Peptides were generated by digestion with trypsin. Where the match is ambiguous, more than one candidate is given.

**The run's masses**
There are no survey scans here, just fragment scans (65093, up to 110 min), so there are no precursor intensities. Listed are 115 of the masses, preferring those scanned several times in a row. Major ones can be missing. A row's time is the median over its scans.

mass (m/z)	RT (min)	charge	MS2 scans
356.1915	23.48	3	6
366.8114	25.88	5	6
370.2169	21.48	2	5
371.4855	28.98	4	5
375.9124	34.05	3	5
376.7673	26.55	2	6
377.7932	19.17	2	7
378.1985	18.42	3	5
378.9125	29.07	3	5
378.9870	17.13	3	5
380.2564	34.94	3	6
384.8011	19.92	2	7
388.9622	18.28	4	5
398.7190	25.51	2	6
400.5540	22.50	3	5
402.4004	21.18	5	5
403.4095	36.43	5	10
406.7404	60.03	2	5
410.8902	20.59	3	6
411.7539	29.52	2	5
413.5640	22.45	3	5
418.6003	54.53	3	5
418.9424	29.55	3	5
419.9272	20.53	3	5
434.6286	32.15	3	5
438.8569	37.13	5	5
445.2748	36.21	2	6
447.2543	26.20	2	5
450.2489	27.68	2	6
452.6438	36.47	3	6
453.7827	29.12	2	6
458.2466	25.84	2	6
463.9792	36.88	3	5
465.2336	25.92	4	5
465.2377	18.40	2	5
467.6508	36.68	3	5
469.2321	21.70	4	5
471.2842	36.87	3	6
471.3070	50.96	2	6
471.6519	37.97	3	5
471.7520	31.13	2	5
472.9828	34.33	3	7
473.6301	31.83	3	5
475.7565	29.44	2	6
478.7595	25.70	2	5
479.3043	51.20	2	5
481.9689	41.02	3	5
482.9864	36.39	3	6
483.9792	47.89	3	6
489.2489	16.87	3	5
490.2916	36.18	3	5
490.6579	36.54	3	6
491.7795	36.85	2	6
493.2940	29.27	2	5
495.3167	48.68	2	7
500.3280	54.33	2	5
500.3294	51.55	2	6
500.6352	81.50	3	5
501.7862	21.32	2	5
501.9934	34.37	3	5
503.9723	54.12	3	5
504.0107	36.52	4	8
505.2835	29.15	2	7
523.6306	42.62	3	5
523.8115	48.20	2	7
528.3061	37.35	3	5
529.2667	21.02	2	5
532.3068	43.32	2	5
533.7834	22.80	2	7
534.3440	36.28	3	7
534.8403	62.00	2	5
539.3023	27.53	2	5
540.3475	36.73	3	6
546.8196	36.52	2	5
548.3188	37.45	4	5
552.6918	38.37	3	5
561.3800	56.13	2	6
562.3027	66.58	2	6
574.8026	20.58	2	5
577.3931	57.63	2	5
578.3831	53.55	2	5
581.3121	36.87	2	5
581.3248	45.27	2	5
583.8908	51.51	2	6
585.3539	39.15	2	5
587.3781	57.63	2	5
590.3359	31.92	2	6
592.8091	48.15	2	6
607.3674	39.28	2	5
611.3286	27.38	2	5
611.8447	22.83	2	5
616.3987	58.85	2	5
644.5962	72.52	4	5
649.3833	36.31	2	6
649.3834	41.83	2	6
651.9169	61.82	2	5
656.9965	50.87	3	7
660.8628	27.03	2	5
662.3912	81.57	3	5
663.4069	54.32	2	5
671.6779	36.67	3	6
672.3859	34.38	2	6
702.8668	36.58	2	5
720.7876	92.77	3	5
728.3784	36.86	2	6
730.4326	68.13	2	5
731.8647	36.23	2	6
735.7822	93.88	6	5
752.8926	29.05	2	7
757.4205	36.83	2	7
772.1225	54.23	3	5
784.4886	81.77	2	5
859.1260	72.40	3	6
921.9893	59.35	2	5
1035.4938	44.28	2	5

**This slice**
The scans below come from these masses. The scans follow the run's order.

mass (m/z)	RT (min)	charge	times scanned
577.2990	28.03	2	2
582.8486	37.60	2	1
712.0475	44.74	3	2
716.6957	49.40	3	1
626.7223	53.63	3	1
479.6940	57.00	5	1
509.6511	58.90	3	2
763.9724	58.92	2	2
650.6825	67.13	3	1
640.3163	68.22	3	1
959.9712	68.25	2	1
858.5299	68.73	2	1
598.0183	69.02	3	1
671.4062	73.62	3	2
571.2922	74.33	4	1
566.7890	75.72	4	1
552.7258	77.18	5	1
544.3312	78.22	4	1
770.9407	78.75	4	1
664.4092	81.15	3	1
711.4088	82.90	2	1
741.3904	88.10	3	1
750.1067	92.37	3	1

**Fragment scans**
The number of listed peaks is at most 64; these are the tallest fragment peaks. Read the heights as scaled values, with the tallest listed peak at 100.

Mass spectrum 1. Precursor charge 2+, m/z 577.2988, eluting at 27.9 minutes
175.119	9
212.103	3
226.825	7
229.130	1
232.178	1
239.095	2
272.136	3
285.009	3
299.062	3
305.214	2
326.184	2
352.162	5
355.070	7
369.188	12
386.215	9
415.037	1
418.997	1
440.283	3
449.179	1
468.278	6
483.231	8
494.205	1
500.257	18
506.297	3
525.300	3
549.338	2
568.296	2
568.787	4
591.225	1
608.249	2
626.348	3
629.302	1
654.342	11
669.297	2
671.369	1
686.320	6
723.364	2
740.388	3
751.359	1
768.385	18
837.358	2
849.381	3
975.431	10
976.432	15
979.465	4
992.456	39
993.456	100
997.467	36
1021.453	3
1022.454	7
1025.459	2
Explained peaks: 175.119 y1 +R; 386.215 y3 +PN; 500.257 y4 +N; 629.302 y5 +E; 686.320 y6 +G; 468.278 b1 +(+304.21)-Y; 525.300 b2 +G; 654.342 b3 +E; 768.385 b4 +N; 272.136 y2-NH3; 369.188 y3-NH3; 483.231 y4-NH3; 669.297 y6-NH3; 751.359 b4-NH3; 440.283 a1; 626.348 a3; 740.388 a4; 568.296 p-H2O²⁺; 568.787 p-NH3²⁺; 305.214 tag ion
Potential peptides:
#1 (+304.21)-YGENPNR, probability 99%

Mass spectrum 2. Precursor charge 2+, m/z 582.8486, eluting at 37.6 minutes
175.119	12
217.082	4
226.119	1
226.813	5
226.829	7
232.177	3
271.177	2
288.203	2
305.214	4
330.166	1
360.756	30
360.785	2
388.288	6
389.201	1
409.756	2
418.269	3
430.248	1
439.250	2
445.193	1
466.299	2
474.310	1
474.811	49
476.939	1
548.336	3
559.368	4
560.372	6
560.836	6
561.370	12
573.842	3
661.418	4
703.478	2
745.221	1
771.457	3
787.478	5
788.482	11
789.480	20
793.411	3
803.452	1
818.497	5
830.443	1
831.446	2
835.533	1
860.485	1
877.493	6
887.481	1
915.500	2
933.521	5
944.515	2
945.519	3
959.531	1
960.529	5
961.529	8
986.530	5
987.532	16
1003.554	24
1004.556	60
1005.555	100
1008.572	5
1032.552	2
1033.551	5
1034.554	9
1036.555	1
Explained peaks: 175.119 y1 +R; 288.203 y2 +I; 835.533 y4 +DK(+304.21); 418.269 y4²⁺; 474.811 y5²⁺ +I; 217.082 b2 +TD; 330.166 b3 +I; 445.193 b4 +D; 877.493 b5 +K(+304.21); 439.250 b5²⁺; 271.177 y2-NH3; 703.478 y3-NH3; 818.497 y4-NH3; 409.756 y4-NH3²⁺; 466.299 y5-NH3²⁺; 430.248 b5-H2O²⁺; 573.842 p-H2O²⁺; 661.418 int IDK(+304.21); 305.214 tag ion
Potential peptides:
#1 TDIDK(+304.21)IR, probability 90%

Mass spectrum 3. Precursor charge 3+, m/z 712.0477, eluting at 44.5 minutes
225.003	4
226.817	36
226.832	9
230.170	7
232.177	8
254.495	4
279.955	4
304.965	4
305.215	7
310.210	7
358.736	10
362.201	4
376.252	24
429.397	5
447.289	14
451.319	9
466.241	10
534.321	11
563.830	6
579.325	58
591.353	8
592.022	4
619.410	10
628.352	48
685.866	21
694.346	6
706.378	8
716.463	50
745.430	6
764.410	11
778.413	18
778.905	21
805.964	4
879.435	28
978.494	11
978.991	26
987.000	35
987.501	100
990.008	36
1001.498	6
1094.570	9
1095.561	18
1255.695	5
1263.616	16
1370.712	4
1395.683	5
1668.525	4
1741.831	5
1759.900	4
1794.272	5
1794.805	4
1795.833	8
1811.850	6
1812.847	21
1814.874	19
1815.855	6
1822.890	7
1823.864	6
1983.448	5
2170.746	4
Explained peaks: 466.241 y3 +YQR; 579.325 y4 +L; 694.346 y5 +D; 563.830 y6²⁺ +K(+304.21); 1255.695 y7 +E; 628.352 y7²⁺; 1370.712 y8 +N(+0.98); 685.866 y8²⁺; 376.252 b1 +(+304.21)-A; 447.289 b2 +A; 534.321 b3 +S; 764.410 b5 +TE; 879.435 b6 +N(+0.98); 778.413 b9²⁺ +EK(+304.21)D; 706.378 p-NH3³⁺; 305.215 tag ion
Potential peptides:
#1 (+304.21)-AASTEN(+0.98)EK(+304.21)DLYQR, probability 99%

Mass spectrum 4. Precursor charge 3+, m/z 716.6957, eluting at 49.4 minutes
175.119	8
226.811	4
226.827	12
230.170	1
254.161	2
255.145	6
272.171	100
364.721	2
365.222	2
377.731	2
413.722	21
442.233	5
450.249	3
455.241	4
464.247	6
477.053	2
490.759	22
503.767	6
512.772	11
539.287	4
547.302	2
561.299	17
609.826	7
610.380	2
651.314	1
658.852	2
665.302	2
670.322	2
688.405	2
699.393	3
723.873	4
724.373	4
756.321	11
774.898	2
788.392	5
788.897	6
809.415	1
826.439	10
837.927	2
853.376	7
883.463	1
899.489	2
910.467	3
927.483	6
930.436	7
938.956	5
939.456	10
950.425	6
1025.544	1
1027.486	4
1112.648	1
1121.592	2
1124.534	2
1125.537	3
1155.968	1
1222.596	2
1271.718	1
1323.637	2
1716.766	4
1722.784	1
Explained peaks: 175.119 y1 +R; 272.171 y2 +P; 930.436 y8; 1027.486 y9 +P; 1124.534 y10 +P; 826.439 b4; 413.722 b4²⁺; 927.483 b5 +T; 464.247 b5²⁺; 512.772 b6²⁺ +P; 1121.592 b7 +P; 561.299 b7²⁺; 609.826 b8²⁺ +P; 723.873 b10²⁺ +PM; 788.392 b11²⁺ +E; 837.927 b12²⁺ +V; 938.956 b14²⁺ +SD; 254.161 y2-H2O; 255.145 y2-NH3; 809.415 b4-NH3; 910.467 b5-NH3; 455.241 b5-H2O²⁺; 503.767 b6-H2O²⁺; 899.489 a5; 651.314 int PPPMEV; 724.373 b10²⁺ iso1; 788.897 b11²⁺ iso1; 939.456 b14²⁺ iso1
Potential peptides:
#1 (+304.21)-RSYDTPPPPMEVSDPR, probability 99%

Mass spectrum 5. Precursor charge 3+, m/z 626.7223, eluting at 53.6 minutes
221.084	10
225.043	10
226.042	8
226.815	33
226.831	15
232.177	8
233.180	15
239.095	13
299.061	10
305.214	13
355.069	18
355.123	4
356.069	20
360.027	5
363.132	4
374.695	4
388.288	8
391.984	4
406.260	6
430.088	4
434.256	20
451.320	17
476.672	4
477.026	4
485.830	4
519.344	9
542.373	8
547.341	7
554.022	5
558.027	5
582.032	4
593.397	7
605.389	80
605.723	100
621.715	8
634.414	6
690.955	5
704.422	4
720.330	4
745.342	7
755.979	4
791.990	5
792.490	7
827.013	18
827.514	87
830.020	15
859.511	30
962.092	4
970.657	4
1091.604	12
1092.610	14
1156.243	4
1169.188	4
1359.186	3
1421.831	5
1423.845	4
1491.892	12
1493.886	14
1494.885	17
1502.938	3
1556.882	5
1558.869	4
Explained peaks: 451.320 y1 +K(+304.21); 970.657 y3 +SK(+304.21); 485.830 y3²⁺; 542.373 y4²⁺ +I; 434.256 b1 +(+304.21)-E; 547.341 b2 +L; 406.260 a1; 519.344 a2; 605.389 p-CH4SO³⁺; 305.214 tag ion; 605.723 p-CH4SO³⁺ iso1
Potential peptides:
#1 (+304.21)-ELM(+15.99)TISK(+304.21)K(+304.21), probability 90%

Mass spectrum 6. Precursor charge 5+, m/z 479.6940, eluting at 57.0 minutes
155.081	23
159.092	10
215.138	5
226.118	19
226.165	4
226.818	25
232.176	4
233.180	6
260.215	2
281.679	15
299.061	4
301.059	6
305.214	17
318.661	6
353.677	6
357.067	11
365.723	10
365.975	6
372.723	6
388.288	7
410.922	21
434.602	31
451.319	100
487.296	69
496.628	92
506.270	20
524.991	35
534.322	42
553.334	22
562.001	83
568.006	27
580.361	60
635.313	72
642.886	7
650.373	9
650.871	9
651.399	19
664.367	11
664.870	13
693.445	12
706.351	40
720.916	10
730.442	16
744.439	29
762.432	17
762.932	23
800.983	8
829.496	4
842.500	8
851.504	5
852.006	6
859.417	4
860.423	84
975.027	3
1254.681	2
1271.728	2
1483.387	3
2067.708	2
Explained peaks: 451.319 y1 +K(+304.21); 226.165 y1²⁺; 580.361 y2 +E; 693.445 y3 +L; 410.922 b5³⁺; 651.399 b6²⁺ +A; 434.602 b6³⁺; 744.439 b7²⁺ +W; 496.628 b7³⁺; 800.983 b8²⁺ +I; 534.322 b8³⁺; 851.504 b9²⁺ +T; 568.006 b9³⁺; 281.679 y2-H2O²⁺; 642.886 b6-NH3²⁺; 842.500 b9-H2O²⁺; 215.138 int IT; 159.092 imm(W); 305.214 tag ion; 852.006 b9²⁺ iso1
Potential peptides:
#1 (+304.21)-AK(+304.21)RHEAWITLEK(+304.21), probability 85%
#2 another sequence or form, probability 15%

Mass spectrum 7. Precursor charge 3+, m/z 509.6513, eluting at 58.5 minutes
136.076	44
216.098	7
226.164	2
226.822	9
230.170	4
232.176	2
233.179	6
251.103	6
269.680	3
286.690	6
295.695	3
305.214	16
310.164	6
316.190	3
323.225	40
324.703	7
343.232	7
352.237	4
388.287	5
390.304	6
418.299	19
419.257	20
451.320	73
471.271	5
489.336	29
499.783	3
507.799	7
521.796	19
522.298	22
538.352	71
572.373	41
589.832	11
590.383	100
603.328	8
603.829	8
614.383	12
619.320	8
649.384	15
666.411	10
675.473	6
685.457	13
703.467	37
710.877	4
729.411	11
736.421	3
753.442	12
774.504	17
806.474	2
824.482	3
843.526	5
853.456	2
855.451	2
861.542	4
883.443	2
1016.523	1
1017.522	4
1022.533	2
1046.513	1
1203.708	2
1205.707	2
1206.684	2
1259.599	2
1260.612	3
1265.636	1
Explained peaks: 451.320 y1 +K(+304.21); 226.164 y1²⁺; 538.352 y2 +S; 269.680 y2²⁺; 666.411 y3 +Q; 753.442 y4 +S; 824.482 y5 +A; 418.299 b1 +(+304.21)-I; 489.336 b2 +A; 590.383 b3 +T; 703.467 b4 +I; 774.504 b5 +A; 861.542 b6 +S; 649.384 y3-NH3; 324.703 y3-H2O²⁺; 736.421 y4-NH3; 806.474 y5-H2O; 572.373 b3-H2O; 685.457 b4-H2O; 843.526 b6-H2O; 390.304 a1; 675.473 a4; 216.098 int SQ; 305.214 tag ion
Potential peptides:
#1 (+304.21)-IATIASQSK(+304.21), probability 99%

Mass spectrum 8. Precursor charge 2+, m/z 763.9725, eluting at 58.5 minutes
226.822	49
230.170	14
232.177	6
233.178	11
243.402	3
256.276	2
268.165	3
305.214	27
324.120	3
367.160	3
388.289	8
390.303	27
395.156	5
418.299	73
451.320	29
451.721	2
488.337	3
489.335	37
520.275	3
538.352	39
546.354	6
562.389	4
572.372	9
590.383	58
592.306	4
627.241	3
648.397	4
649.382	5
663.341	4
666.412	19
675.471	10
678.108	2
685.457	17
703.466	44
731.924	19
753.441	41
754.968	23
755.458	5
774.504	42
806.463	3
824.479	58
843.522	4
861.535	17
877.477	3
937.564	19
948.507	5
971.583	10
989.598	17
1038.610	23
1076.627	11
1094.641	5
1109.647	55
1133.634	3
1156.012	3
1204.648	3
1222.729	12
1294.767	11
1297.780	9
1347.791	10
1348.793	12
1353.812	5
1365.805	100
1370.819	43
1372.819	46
The same neutral mass as scan 7, in a different charge state and at about the same time. Shared peaks include scan 7's b4, b5, b6, y1, y2, y3, y4 and y5.
Explained peaks: 451.320 y1 +K(+304.21); 538.352 y2 +S; 666.412 y3 +Q; 753.441 y4 +S; 824.479 y5 +A; 937.564 y6 +I; 1038.610 y7 +T; 1109.647 y8 +A; 418.299 b1 +(+304.21)-I; 489.335 b2 +A; 590.383 b3 +T; 703.466 b4 +I; 774.504 b5 +A; 861.535 b6 +S; 989.598 b7 +Q; 1076.627 b8 +S; 648.397 y3-H2O; 649.382 y3-NH3; 806.463 y5-H2O; 572.372 b3-H2O; 685.457 b4-H2O; 843.522 b6-H2O; 971.583 b7-H2O; 390.303 a1; 562.389 a3; 675.471 a4; 754.968 p-H2O²⁺; 755.458 p-NH3²⁺; 305.214 tag ion
Potential peptides:
#1 (+304.21)-IATIASQSK(+304.21), probability 99%

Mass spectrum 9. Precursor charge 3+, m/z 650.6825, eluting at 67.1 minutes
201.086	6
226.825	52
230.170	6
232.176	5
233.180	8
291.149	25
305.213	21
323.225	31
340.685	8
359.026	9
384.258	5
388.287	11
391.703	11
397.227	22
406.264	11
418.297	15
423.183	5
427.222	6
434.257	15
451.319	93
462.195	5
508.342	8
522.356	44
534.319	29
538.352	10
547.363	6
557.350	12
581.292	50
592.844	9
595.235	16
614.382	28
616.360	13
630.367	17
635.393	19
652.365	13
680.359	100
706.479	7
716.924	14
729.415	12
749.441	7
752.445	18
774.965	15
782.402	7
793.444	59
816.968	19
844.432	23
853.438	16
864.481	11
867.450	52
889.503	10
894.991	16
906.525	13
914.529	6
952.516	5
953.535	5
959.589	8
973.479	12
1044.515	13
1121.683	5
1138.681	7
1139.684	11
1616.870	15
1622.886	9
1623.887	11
Explained peaks: 451.319 y1 +K(+304.21); 614.382 y2 +Y; 729.415 y3 +D; 844.432 y4 +D; 973.479 y5 +E; 1044.515 y6 +A; 434.257 b1 +(+304.21)-E; 581.292 b2 +M(+15.99); 680.359 b3 +V; 793.444 b4 +L; 906.525 b5 +L; 616.360 b3-CH4SO; 406.264 a1; 652.365 a3; 305.213 tag ion
Potential peptides:
#1 (+304.21)-EM(+15.99)VLLAEDDYK(+304.21), probability 99%

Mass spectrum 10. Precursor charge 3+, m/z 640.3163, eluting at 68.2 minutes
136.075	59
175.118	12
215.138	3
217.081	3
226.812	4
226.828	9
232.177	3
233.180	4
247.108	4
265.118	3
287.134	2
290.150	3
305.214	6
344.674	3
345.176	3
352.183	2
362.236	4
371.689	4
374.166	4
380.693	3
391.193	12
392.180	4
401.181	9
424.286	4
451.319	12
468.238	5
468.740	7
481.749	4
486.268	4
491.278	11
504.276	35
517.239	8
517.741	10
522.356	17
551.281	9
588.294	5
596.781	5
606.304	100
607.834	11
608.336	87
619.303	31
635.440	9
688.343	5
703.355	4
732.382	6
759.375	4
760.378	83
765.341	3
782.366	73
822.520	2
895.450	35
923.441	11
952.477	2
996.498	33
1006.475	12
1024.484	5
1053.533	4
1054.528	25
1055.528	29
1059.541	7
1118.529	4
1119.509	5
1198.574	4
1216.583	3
Explained peaks: 175.118 y1 +R; 391.193 y3 +SE; 504.276 y4 +L; 619.303 y5 +D; 782.366 y6 +Y; 895.450 y7 +L; 996.498 y8 +T; 1216.583 y10 +GY; 362.236 b1 +(+304.21)-G; 491.278 b2 +E; 606.304 b3 +D; 703.355 b4 +P; 760.378 b5 +G; 923.441 b6 +Y; 1024.484 b7 +T; 287.134 y2-NH3; 374.166 y3-NH3; 486.268 y4-H2O; 765.341 y6-NH3; 1198.574 y10-H2O; 588.294 b3-H2O; 1006.475 b7-H2O; 732.382 a5; 215.138 int TL; 217.081 int SE; 247.108 int YT-H2O; 265.118 int YT; 392.180 int LYD; 136.075 imm(Y); 305.214 tag ion
Potential peptides:
#1 (+304.21)-GEDPGYTLYDLSER, probability 99%

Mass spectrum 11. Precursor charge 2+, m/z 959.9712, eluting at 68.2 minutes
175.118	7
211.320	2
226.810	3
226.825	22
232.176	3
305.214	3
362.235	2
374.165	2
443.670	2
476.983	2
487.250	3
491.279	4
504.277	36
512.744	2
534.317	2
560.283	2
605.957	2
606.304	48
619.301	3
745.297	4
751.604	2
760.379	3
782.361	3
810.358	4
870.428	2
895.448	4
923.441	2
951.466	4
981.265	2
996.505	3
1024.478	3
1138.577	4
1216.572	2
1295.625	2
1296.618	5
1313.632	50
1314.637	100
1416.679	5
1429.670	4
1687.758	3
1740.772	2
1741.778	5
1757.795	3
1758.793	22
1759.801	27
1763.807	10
The same neutral mass as scan 10, at another charge and at about the same time. Shared peaks include scan 10's b7, y1, y4, y5, y6, y7, y8 and y10.
Explained peaks: 175.118 y1 +R; 504.277 y4 +LSE; 619.301 y5 +D; 782.361 y6 +Y; 895.448 y7 +L; 996.505 y8 +T; 1216.572 y10 +GY; 1313.632 y11 +P; 362.235 b1 +(+304.21)-G; 491.279 b2 +E; 606.304 b3 +D; 760.379 b5 +PG; 923.441 b6 +Y; 1024.478 b7 +T; 374.165 y3-NH3; 487.250 y4-NH3; 1295.625 y11-H2O; 1296.618 y11-NH3; 951.466 p-NH3²⁺; 305.214 tag ion
Potential peptides:
#1 (+304.21)-GEDPGYTLYDLSER, probability 99%

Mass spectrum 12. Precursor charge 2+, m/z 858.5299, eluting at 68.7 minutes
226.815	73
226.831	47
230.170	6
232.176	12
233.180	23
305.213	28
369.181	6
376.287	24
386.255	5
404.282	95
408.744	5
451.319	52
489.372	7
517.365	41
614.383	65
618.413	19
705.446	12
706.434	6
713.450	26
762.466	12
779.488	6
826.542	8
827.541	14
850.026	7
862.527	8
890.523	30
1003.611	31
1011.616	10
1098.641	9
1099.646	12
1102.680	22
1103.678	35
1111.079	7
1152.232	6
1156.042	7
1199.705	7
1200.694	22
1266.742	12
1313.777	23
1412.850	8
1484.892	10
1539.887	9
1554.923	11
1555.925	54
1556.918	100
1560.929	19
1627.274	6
Explained peaks: 451.319 y1 +K(+304.21); 614.383 y2 +Y; 713.450 y3 +V; 826.542 y4 +L; 1011.616 y6 +GQ; 1098.641 y7 +S; 1199.705 y8 +T; 404.282 b1 +(+304.21)-V; 517.365 b2 +I; 618.413 b3 +T; 705.446 b4 +S; 762.466 b5 +G; 890.523 b6 +Q; 1003.611 b7 +L; 1102.680 b8 +V; 376.287 a1; 489.372 a2; 862.527 a6; 850.026 p-NH3²⁺; 305.213 tag ion; 1099.646 y7 iso1
Potential peptides:
#1 (+304.21)-VITSGQLVYK(+304.21), probability 99%

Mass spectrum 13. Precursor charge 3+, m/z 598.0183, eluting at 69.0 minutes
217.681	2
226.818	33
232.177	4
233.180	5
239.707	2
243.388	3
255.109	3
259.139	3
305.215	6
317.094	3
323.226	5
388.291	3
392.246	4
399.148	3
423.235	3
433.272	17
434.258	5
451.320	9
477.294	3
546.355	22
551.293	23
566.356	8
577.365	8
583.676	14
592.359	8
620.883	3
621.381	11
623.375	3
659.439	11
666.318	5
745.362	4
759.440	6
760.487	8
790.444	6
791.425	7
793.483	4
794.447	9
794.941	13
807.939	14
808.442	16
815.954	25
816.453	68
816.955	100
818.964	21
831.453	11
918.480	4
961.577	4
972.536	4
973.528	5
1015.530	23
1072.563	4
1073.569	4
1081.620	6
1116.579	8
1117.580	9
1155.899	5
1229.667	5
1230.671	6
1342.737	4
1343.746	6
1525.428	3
Explained peaks: 423.235 y3 +FTR; 551.293 y4 +Q; 666.318 y5 +D; 433.272 b1 +(+304.21)-Q; 546.355 b2 +L; 659.439 b3 +L; 760.487 b4 +T; 621.381 b8²⁺; 259.139 y2-NH3; 918.480 y7-NH3; 1015.530 y8-NH3; 1116.579 y9-NH3; 1229.667 y10-NH3; 1342.737 y11-NH3; 305.215 tag ion; 1117.580 y9-NH3 iso1; 1230.671 y10-NH3 iso1; 1343.746 y11-NH3 iso1
Potential peptides:
#1 (+304.21)-QLLTPLRDQFTR, probability 99%

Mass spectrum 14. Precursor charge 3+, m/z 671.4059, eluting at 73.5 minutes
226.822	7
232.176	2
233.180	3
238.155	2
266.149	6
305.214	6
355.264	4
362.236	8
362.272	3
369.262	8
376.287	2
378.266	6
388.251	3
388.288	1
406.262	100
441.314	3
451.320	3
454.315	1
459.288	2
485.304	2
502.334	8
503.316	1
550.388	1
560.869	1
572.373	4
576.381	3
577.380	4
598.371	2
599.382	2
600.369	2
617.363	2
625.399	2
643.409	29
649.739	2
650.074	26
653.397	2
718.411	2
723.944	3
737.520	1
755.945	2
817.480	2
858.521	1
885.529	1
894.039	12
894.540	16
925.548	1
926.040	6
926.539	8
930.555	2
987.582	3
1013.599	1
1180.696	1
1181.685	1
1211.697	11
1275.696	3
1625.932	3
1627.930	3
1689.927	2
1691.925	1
Explained peaks: 502.334 y4; 617.363 y5 +D; 718.411 y6 +T; 817.480 y7 +V; 930.555 y8 +L; 1275.696 y11 +PTM(+15.99); 737.520 b1 +(+304.21)-K(+304.21); 369.262 b1²⁺; 598.371 b5²⁺; 755.945 b8²⁺ +VTD; 485.304 y4-NH3; 1013.599 y9-CH4SO; 1211.697 y11-CH4SO; 650.074 p-CH4SO³⁺; 305.214 tag ion
Potential peptides:
#1 (+304.21)-K(+304.21)PTM(+15.99)LVTDLTLR, probability 90%

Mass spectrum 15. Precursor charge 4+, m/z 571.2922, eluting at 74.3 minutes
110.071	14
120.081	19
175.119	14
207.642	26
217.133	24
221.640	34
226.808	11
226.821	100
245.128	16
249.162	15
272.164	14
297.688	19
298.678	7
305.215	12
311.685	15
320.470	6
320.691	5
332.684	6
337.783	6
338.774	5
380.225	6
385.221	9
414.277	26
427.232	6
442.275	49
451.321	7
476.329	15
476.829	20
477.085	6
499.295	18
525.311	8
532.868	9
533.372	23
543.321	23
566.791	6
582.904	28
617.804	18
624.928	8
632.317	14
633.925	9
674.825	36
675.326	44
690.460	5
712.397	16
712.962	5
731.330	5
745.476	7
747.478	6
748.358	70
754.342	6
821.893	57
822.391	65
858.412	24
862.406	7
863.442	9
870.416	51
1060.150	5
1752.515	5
Explained peaks: 175.119 y1 +R; 632.317 y4 +FYF; 858.412 y6 +PQ(+0.98); 617.804 y9²⁺ +GYR; 674.825 y10²⁺ +N; 748.358 y11²⁺ +F; 821.893 y12²⁺ +F; 870.416 y13²⁺ +P; 442.275 b1 +(+304.21)-H; 221.640 b1²⁺; 543.321 b2 +T; 272.164 b2²⁺; 320.691 b3²⁺ +P; 525.311 b2-H2O; 311.685 b3-H2O²⁺; 385.221 b4-H2O²⁺; 414.277 a1; 566.791 p-H2O⁴⁺; 217.133 int PF-CO; 245.128 int PF; 110.071 imm(H); 120.081 imm(F); 305.215 tag ion; 675.326 y10²⁺ iso1; 822.391 y12²⁺ iso1
Potential peptides:
#1 (+304.21)-HTPFFNGYRPQ(+0.98)FYFR, probability 95%

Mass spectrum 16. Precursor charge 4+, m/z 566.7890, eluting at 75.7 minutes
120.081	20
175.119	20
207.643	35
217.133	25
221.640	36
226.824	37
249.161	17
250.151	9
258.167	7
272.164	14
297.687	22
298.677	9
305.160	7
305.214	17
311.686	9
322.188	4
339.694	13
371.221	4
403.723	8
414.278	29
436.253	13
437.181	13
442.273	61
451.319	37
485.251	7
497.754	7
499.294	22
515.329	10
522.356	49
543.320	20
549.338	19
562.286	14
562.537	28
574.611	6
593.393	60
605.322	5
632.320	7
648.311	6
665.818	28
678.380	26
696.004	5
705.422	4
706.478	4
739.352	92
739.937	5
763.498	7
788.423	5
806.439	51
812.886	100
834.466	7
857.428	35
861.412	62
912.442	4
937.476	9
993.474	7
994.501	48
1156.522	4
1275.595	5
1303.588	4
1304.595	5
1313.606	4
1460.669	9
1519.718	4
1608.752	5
Compared with scan 15, this peptide measures about 18.01 Da lighter. Recurring here: that scan's b1, b1²⁺, b2, b2²⁺, y1 and y4. Shifted by that mass, divided by the ion's charge: that scan's y10²⁺ to 665.818, y11²⁺ to 739.352, y12²⁺ to 812.886, y13²⁺ to 861.412.
Explained peaks: 175.119 y1 +R; 322.188 y2 +F; 485.251 y3 +Y; 632.320 y4 +F; 857.428 y6 +PQ; 665.818 y10²⁺; 739.352 y11²⁺ +F; 812.886 y12²⁺ +F; 861.412 y13²⁺ +P; 574.611 y13³⁺; 442.273 b1 +(+304.21)-H; 221.640 b1²⁺; 543.320 b2 +T; 272.164 b2²⁺; 305.160 y2-NH3; 1313.606 y10-NH3; 1460.669 y11-NH3; 311.686 b3-H2O²⁺; 414.278 a1; 515.329 a2; 562.286 p-H2O⁴⁺; 562.537 p-NH3⁴⁺; 120.081 imm(F); 305.214 tag ion
Potential peptides:
#1 (+304.21)-HTPFFN(-17.03)GYRPQFYFR, probability 70%
#2 another sequence or form, probability 30%

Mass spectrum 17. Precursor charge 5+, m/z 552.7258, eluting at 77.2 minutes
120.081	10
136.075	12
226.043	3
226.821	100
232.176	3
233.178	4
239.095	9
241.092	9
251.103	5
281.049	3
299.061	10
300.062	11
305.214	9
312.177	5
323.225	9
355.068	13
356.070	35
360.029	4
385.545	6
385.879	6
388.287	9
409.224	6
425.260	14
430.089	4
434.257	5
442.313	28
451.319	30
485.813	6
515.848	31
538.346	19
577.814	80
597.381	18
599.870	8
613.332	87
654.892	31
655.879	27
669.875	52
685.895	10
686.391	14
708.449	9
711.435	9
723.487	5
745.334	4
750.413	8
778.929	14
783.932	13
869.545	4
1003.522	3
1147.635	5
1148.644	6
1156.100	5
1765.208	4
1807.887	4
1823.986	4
Explained peaks: 451.319 y1 +K(+304.21); 442.313 y2²⁺ +K(+304.21); 515.848 y3²⁺ +F; 597.381 y4²⁺ +Y; 654.892 y5²⁺ +D; 711.435 y6²⁺ +I; 577.814 b8²⁺; 385.545 b8³⁺; 613.332 b9²⁺ +A; 409.224 b9³⁺; 669.875 b10²⁺ +I; 783.932 b12²⁺ +ID; 120.081 imm(F); 136.075 imm(Y); 305.214 tag ion; 385.879 b8³⁺ iso1
Potential peptides:
#1 (+304.21)-VGGHRLDDAIIDYFK(+304.21)K(+304.21), probability 98%

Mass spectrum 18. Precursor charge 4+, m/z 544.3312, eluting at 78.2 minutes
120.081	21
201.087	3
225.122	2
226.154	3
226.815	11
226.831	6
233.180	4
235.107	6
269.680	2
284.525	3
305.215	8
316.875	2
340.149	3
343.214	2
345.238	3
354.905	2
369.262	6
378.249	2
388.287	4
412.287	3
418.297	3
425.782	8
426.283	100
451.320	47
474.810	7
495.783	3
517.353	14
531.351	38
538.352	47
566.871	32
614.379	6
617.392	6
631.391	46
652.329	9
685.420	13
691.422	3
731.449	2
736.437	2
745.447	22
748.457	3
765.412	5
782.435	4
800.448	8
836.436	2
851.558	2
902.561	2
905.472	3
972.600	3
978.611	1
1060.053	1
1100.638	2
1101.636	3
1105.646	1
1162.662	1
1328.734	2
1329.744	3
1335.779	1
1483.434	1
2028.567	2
Explained peaks: 451.320 y1 +K(+304.21); 538.352 y2 +S; 269.680 y2²⁺; 685.420 y3 +F; 343.214 y3²⁺; 800.448 y4 +D; 369.262 b1²⁺ +(+304.21)-K(+304.21); 851.558 b2 +N; 426.283 b2²⁺; 474.810 b3²⁺ +P; 531.351 b4²⁺ +L; 566.871 b5²⁺ +A; 631.391 b6²⁺ +E; 745.447 b8²⁺ +LD; 782.435 y4-H2O; 736.437 b8-H2O²⁺; 201.087 int AE; 235.107 int FS; 120.081 imm(F); 305.215 tag ion
Potential peptides:
#1 (+304.21)-K(+304.21)NPLAELDFSK(+304.21), probability 99%

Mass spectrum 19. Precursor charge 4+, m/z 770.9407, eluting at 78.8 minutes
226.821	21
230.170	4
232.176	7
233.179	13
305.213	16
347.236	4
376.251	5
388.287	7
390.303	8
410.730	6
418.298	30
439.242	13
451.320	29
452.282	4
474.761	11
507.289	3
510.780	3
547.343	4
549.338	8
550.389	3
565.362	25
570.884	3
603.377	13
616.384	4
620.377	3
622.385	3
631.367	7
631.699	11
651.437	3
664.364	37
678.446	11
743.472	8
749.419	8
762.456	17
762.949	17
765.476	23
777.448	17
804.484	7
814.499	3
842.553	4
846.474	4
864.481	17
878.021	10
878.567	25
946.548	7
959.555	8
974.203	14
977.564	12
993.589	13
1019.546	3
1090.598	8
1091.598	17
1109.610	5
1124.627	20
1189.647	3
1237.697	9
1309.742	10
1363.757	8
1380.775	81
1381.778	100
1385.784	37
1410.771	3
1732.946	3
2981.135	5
Explained peaks: 451.320 y1 +K(+304.21); 570.884 y5²⁺; 804.484 y9²⁺; 878.021 y10²⁺ +F; 946.548 y11²⁺ +H; 631.367 y11³⁺; 376.251 b1 +(+304.21)-A; 507.289 b2 +M; 620.377 b3 +I; 749.419 b4 +E; 1019.546 b8; 1090.598 b9 +A; 1189.647 b10 +V; 305.213 tag ion; 631.699 y11³⁺ iso1
Potential peptides:
#1 (+304.21)-AMIEAGAAAVHFED(-18.01)QLASVK(+304.21)K(+304.21), probability 25%
#2 (+304.21)-AMIEAGAAAVHFE(-18.01)DQLASVK(+304.21)K(+304.21), probability 10%
#3 another sequence or form, probability 65%

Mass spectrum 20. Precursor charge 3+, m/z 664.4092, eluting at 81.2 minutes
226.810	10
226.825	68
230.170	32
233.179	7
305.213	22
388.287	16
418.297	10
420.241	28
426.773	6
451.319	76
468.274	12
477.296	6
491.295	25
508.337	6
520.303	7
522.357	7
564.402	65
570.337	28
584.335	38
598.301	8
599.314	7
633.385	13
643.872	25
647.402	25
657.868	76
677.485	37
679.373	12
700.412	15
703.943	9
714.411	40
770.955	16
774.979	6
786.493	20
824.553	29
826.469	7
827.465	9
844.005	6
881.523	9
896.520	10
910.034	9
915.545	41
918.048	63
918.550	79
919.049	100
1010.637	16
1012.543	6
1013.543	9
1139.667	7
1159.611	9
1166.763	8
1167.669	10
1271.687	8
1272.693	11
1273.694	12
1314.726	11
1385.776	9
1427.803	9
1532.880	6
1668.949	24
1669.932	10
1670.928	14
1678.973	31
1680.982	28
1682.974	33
Explained peaks: 451.319 y1 +K(+304.21); 564.402 y2 +L; 677.485 y3 +I; 824.553 y4 +F; 1010.637 y5 +W; 1139.667 y6 +E; 570.337 y6²⁺; 786.493 y7²⁺ +K(+304.21); 420.241 b1 +(+304.21)-D; 426.773 b2²⁺ +K(+304.21); 491.295 b3²⁺ +E; 1167.669 b4 +W; 584.335 b4²⁺; 1314.726 b5 +F; 657.868 b5²⁺; 1427.803 b6 +I; 714.411 b6²⁺; 770.955 b7²⁺ +L; 305.213 tag ion
Potential peptides:
#1 (+304.21)-DK(+304.21)EWFILK(+304.21), probability 99%

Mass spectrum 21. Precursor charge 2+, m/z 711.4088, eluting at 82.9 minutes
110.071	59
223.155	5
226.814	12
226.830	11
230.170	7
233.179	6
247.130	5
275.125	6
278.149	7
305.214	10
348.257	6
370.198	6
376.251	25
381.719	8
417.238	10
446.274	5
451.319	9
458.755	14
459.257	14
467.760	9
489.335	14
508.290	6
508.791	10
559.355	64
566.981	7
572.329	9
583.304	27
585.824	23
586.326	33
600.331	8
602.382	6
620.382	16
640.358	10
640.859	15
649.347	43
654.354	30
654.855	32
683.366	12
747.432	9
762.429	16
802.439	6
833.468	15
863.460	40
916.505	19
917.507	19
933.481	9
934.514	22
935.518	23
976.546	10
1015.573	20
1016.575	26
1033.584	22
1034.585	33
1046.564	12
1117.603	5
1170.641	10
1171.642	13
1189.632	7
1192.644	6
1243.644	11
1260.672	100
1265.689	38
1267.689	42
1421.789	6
Explained peaks: 446.274 y4; 559.355 y5 +L; 802.439 y7 +QD; 933.481 y8 +M; 1046.564 y9 +L; 376.251 b1 +(+304.21)-A; 489.335 b2 +L; 620.382 b3 +M; 863.460 b5 +QD; 976.546 b6 +L; 348.257 a1; 305.214 tag ion
Potential peptides:
#1 (+304.21)-ALMQDLLTGR, probability 99%

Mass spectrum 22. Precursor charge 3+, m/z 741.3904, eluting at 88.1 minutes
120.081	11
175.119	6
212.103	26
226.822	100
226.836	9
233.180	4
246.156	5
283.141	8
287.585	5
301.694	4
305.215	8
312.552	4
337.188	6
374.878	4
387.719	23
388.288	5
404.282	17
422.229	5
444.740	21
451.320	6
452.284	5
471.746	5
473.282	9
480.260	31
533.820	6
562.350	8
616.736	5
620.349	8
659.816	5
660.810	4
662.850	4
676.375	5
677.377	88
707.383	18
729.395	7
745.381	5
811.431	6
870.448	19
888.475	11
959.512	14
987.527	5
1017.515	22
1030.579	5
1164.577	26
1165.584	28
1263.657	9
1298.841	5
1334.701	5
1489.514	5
Explained peaks: 175.119 y1 +R; 246.156 y2 +A; 473.282 y4 +VQ; 620.349 y5 +F; 707.383 y6 +S; 870.448 y7 +Y; 1017.515 y8 +F; 1164.577 y9 +F; 1263.657 y10 +V; 1334.701 y11 +A; 404.282 b1 +(+304.21)-V; 562.350 b3 +AS; 677.377 b4 +D; 888.475 b6 +PN; 959.512 b7 +A; 212.103 int PN; 283.141 int PNA; 120.081 imm(F); 305.215 tag ion; 1165.584 y9 iso1
Potential peptides:
#1 (+304.21)-VASDPNAVFFYSFVQAR, probability 99%

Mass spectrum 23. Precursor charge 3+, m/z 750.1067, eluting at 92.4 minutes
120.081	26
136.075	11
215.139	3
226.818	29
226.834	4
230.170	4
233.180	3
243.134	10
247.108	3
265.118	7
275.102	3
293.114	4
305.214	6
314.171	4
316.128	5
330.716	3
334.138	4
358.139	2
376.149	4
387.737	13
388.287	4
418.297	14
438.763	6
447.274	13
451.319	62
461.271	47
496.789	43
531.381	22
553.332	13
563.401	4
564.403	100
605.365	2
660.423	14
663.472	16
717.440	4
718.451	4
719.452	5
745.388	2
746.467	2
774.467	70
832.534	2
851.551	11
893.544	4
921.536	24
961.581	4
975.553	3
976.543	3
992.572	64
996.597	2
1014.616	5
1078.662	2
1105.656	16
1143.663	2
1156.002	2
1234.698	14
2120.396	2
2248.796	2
Explained peaks: 451.319 y1 +K(+304.21); 564.403 y2 +L; 663.472 y3 +V; 851.551 y5 +TS; 1014.616 y6 +Y; 1143.663 y7 +E; 418.297 b1 +(+304.21)-L; 531.381 b2 +I; 660.423 b3 +E; 774.467 b4 +N; 921.536 b5 +F; 992.572 b6 +A; 1105.656 b7 +I; 1234.698 b8 +E; 996.597 y6-H2O; 975.553 b6-NH3; 893.544 a5; 215.139 int IE-CO; 243.134 int IE; 247.108 int YT-H2O; 265.118 int YT; 275.102 int EY-H2O; 293.114 int EY; 314.171 int AIE; 120.081 imm(F); 136.075 imm(Y); 305.214 tag ion
Potential peptides:
#1 (+304.21)-LIENFAIEYTSVLK(+304.21), probability 99%

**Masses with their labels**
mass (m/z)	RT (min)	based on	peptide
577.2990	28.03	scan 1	(+304.21)-YGENPNR
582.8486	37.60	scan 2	TDIDK(+304.21)IR
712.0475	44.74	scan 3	(+304.21)-AASTEN(+0.98)EK(+304.21)DLYQR
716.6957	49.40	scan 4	(+304.21)-RSYDTPPPPMEVSDPR
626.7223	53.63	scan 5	(+304.21)-ELM(+15.99)TISK(+304.21)K(+304.21)
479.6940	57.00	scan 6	(+304.21)-AK(+304.21)RHEAWITLEK(+304.21)
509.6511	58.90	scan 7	(+304.21)-IATIASQSK(+304.21)
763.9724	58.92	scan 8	(+304.21)-IATIASQSK(+304.21)
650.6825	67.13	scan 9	(+304.21)-EM(+15.99)VLLAEDDYK(+304.21)
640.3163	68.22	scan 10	(+304.21)-GEDPGYTLYDLSER
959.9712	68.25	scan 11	(+304.21)-GEDPGYTLYDLSER
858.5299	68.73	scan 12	(+304.21)-VITSGQLVYK(+304.21)
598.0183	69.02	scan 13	(+304.21)-QLLTPLRDQFTR
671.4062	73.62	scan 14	(+304.21)-K(+304.21)PTM(+15.99)LVTDLTLR
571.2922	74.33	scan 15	(+304.21)-HTPFFNGYRPQ(+0.98)FYFR
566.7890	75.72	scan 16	(+304.21)-HTPFFN(-17.03)GYRPQFYFR (uncertain)
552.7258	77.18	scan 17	(+304.21)-VGGHRLDDAIIDYFK(+304.21)K(+304.21)
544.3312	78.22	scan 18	(+304.21)-K(+304.21)NPLAELDFSK(+304.21)
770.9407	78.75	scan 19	(+304.21)-AMIEAGAAAVHFED(-18.01)QLASVK(+304.21)K(+304.21) (only a guess)
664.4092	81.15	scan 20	(+304.21)-DK(+304.21)EWFILK(+304.21)
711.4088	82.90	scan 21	(+304.21)-ALMQDLLTGR
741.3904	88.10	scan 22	(+304.21)-VASDPNAVFFYSFVQAR
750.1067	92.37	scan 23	(+304.21)-LIENFAIEYTSVLK(+304.21)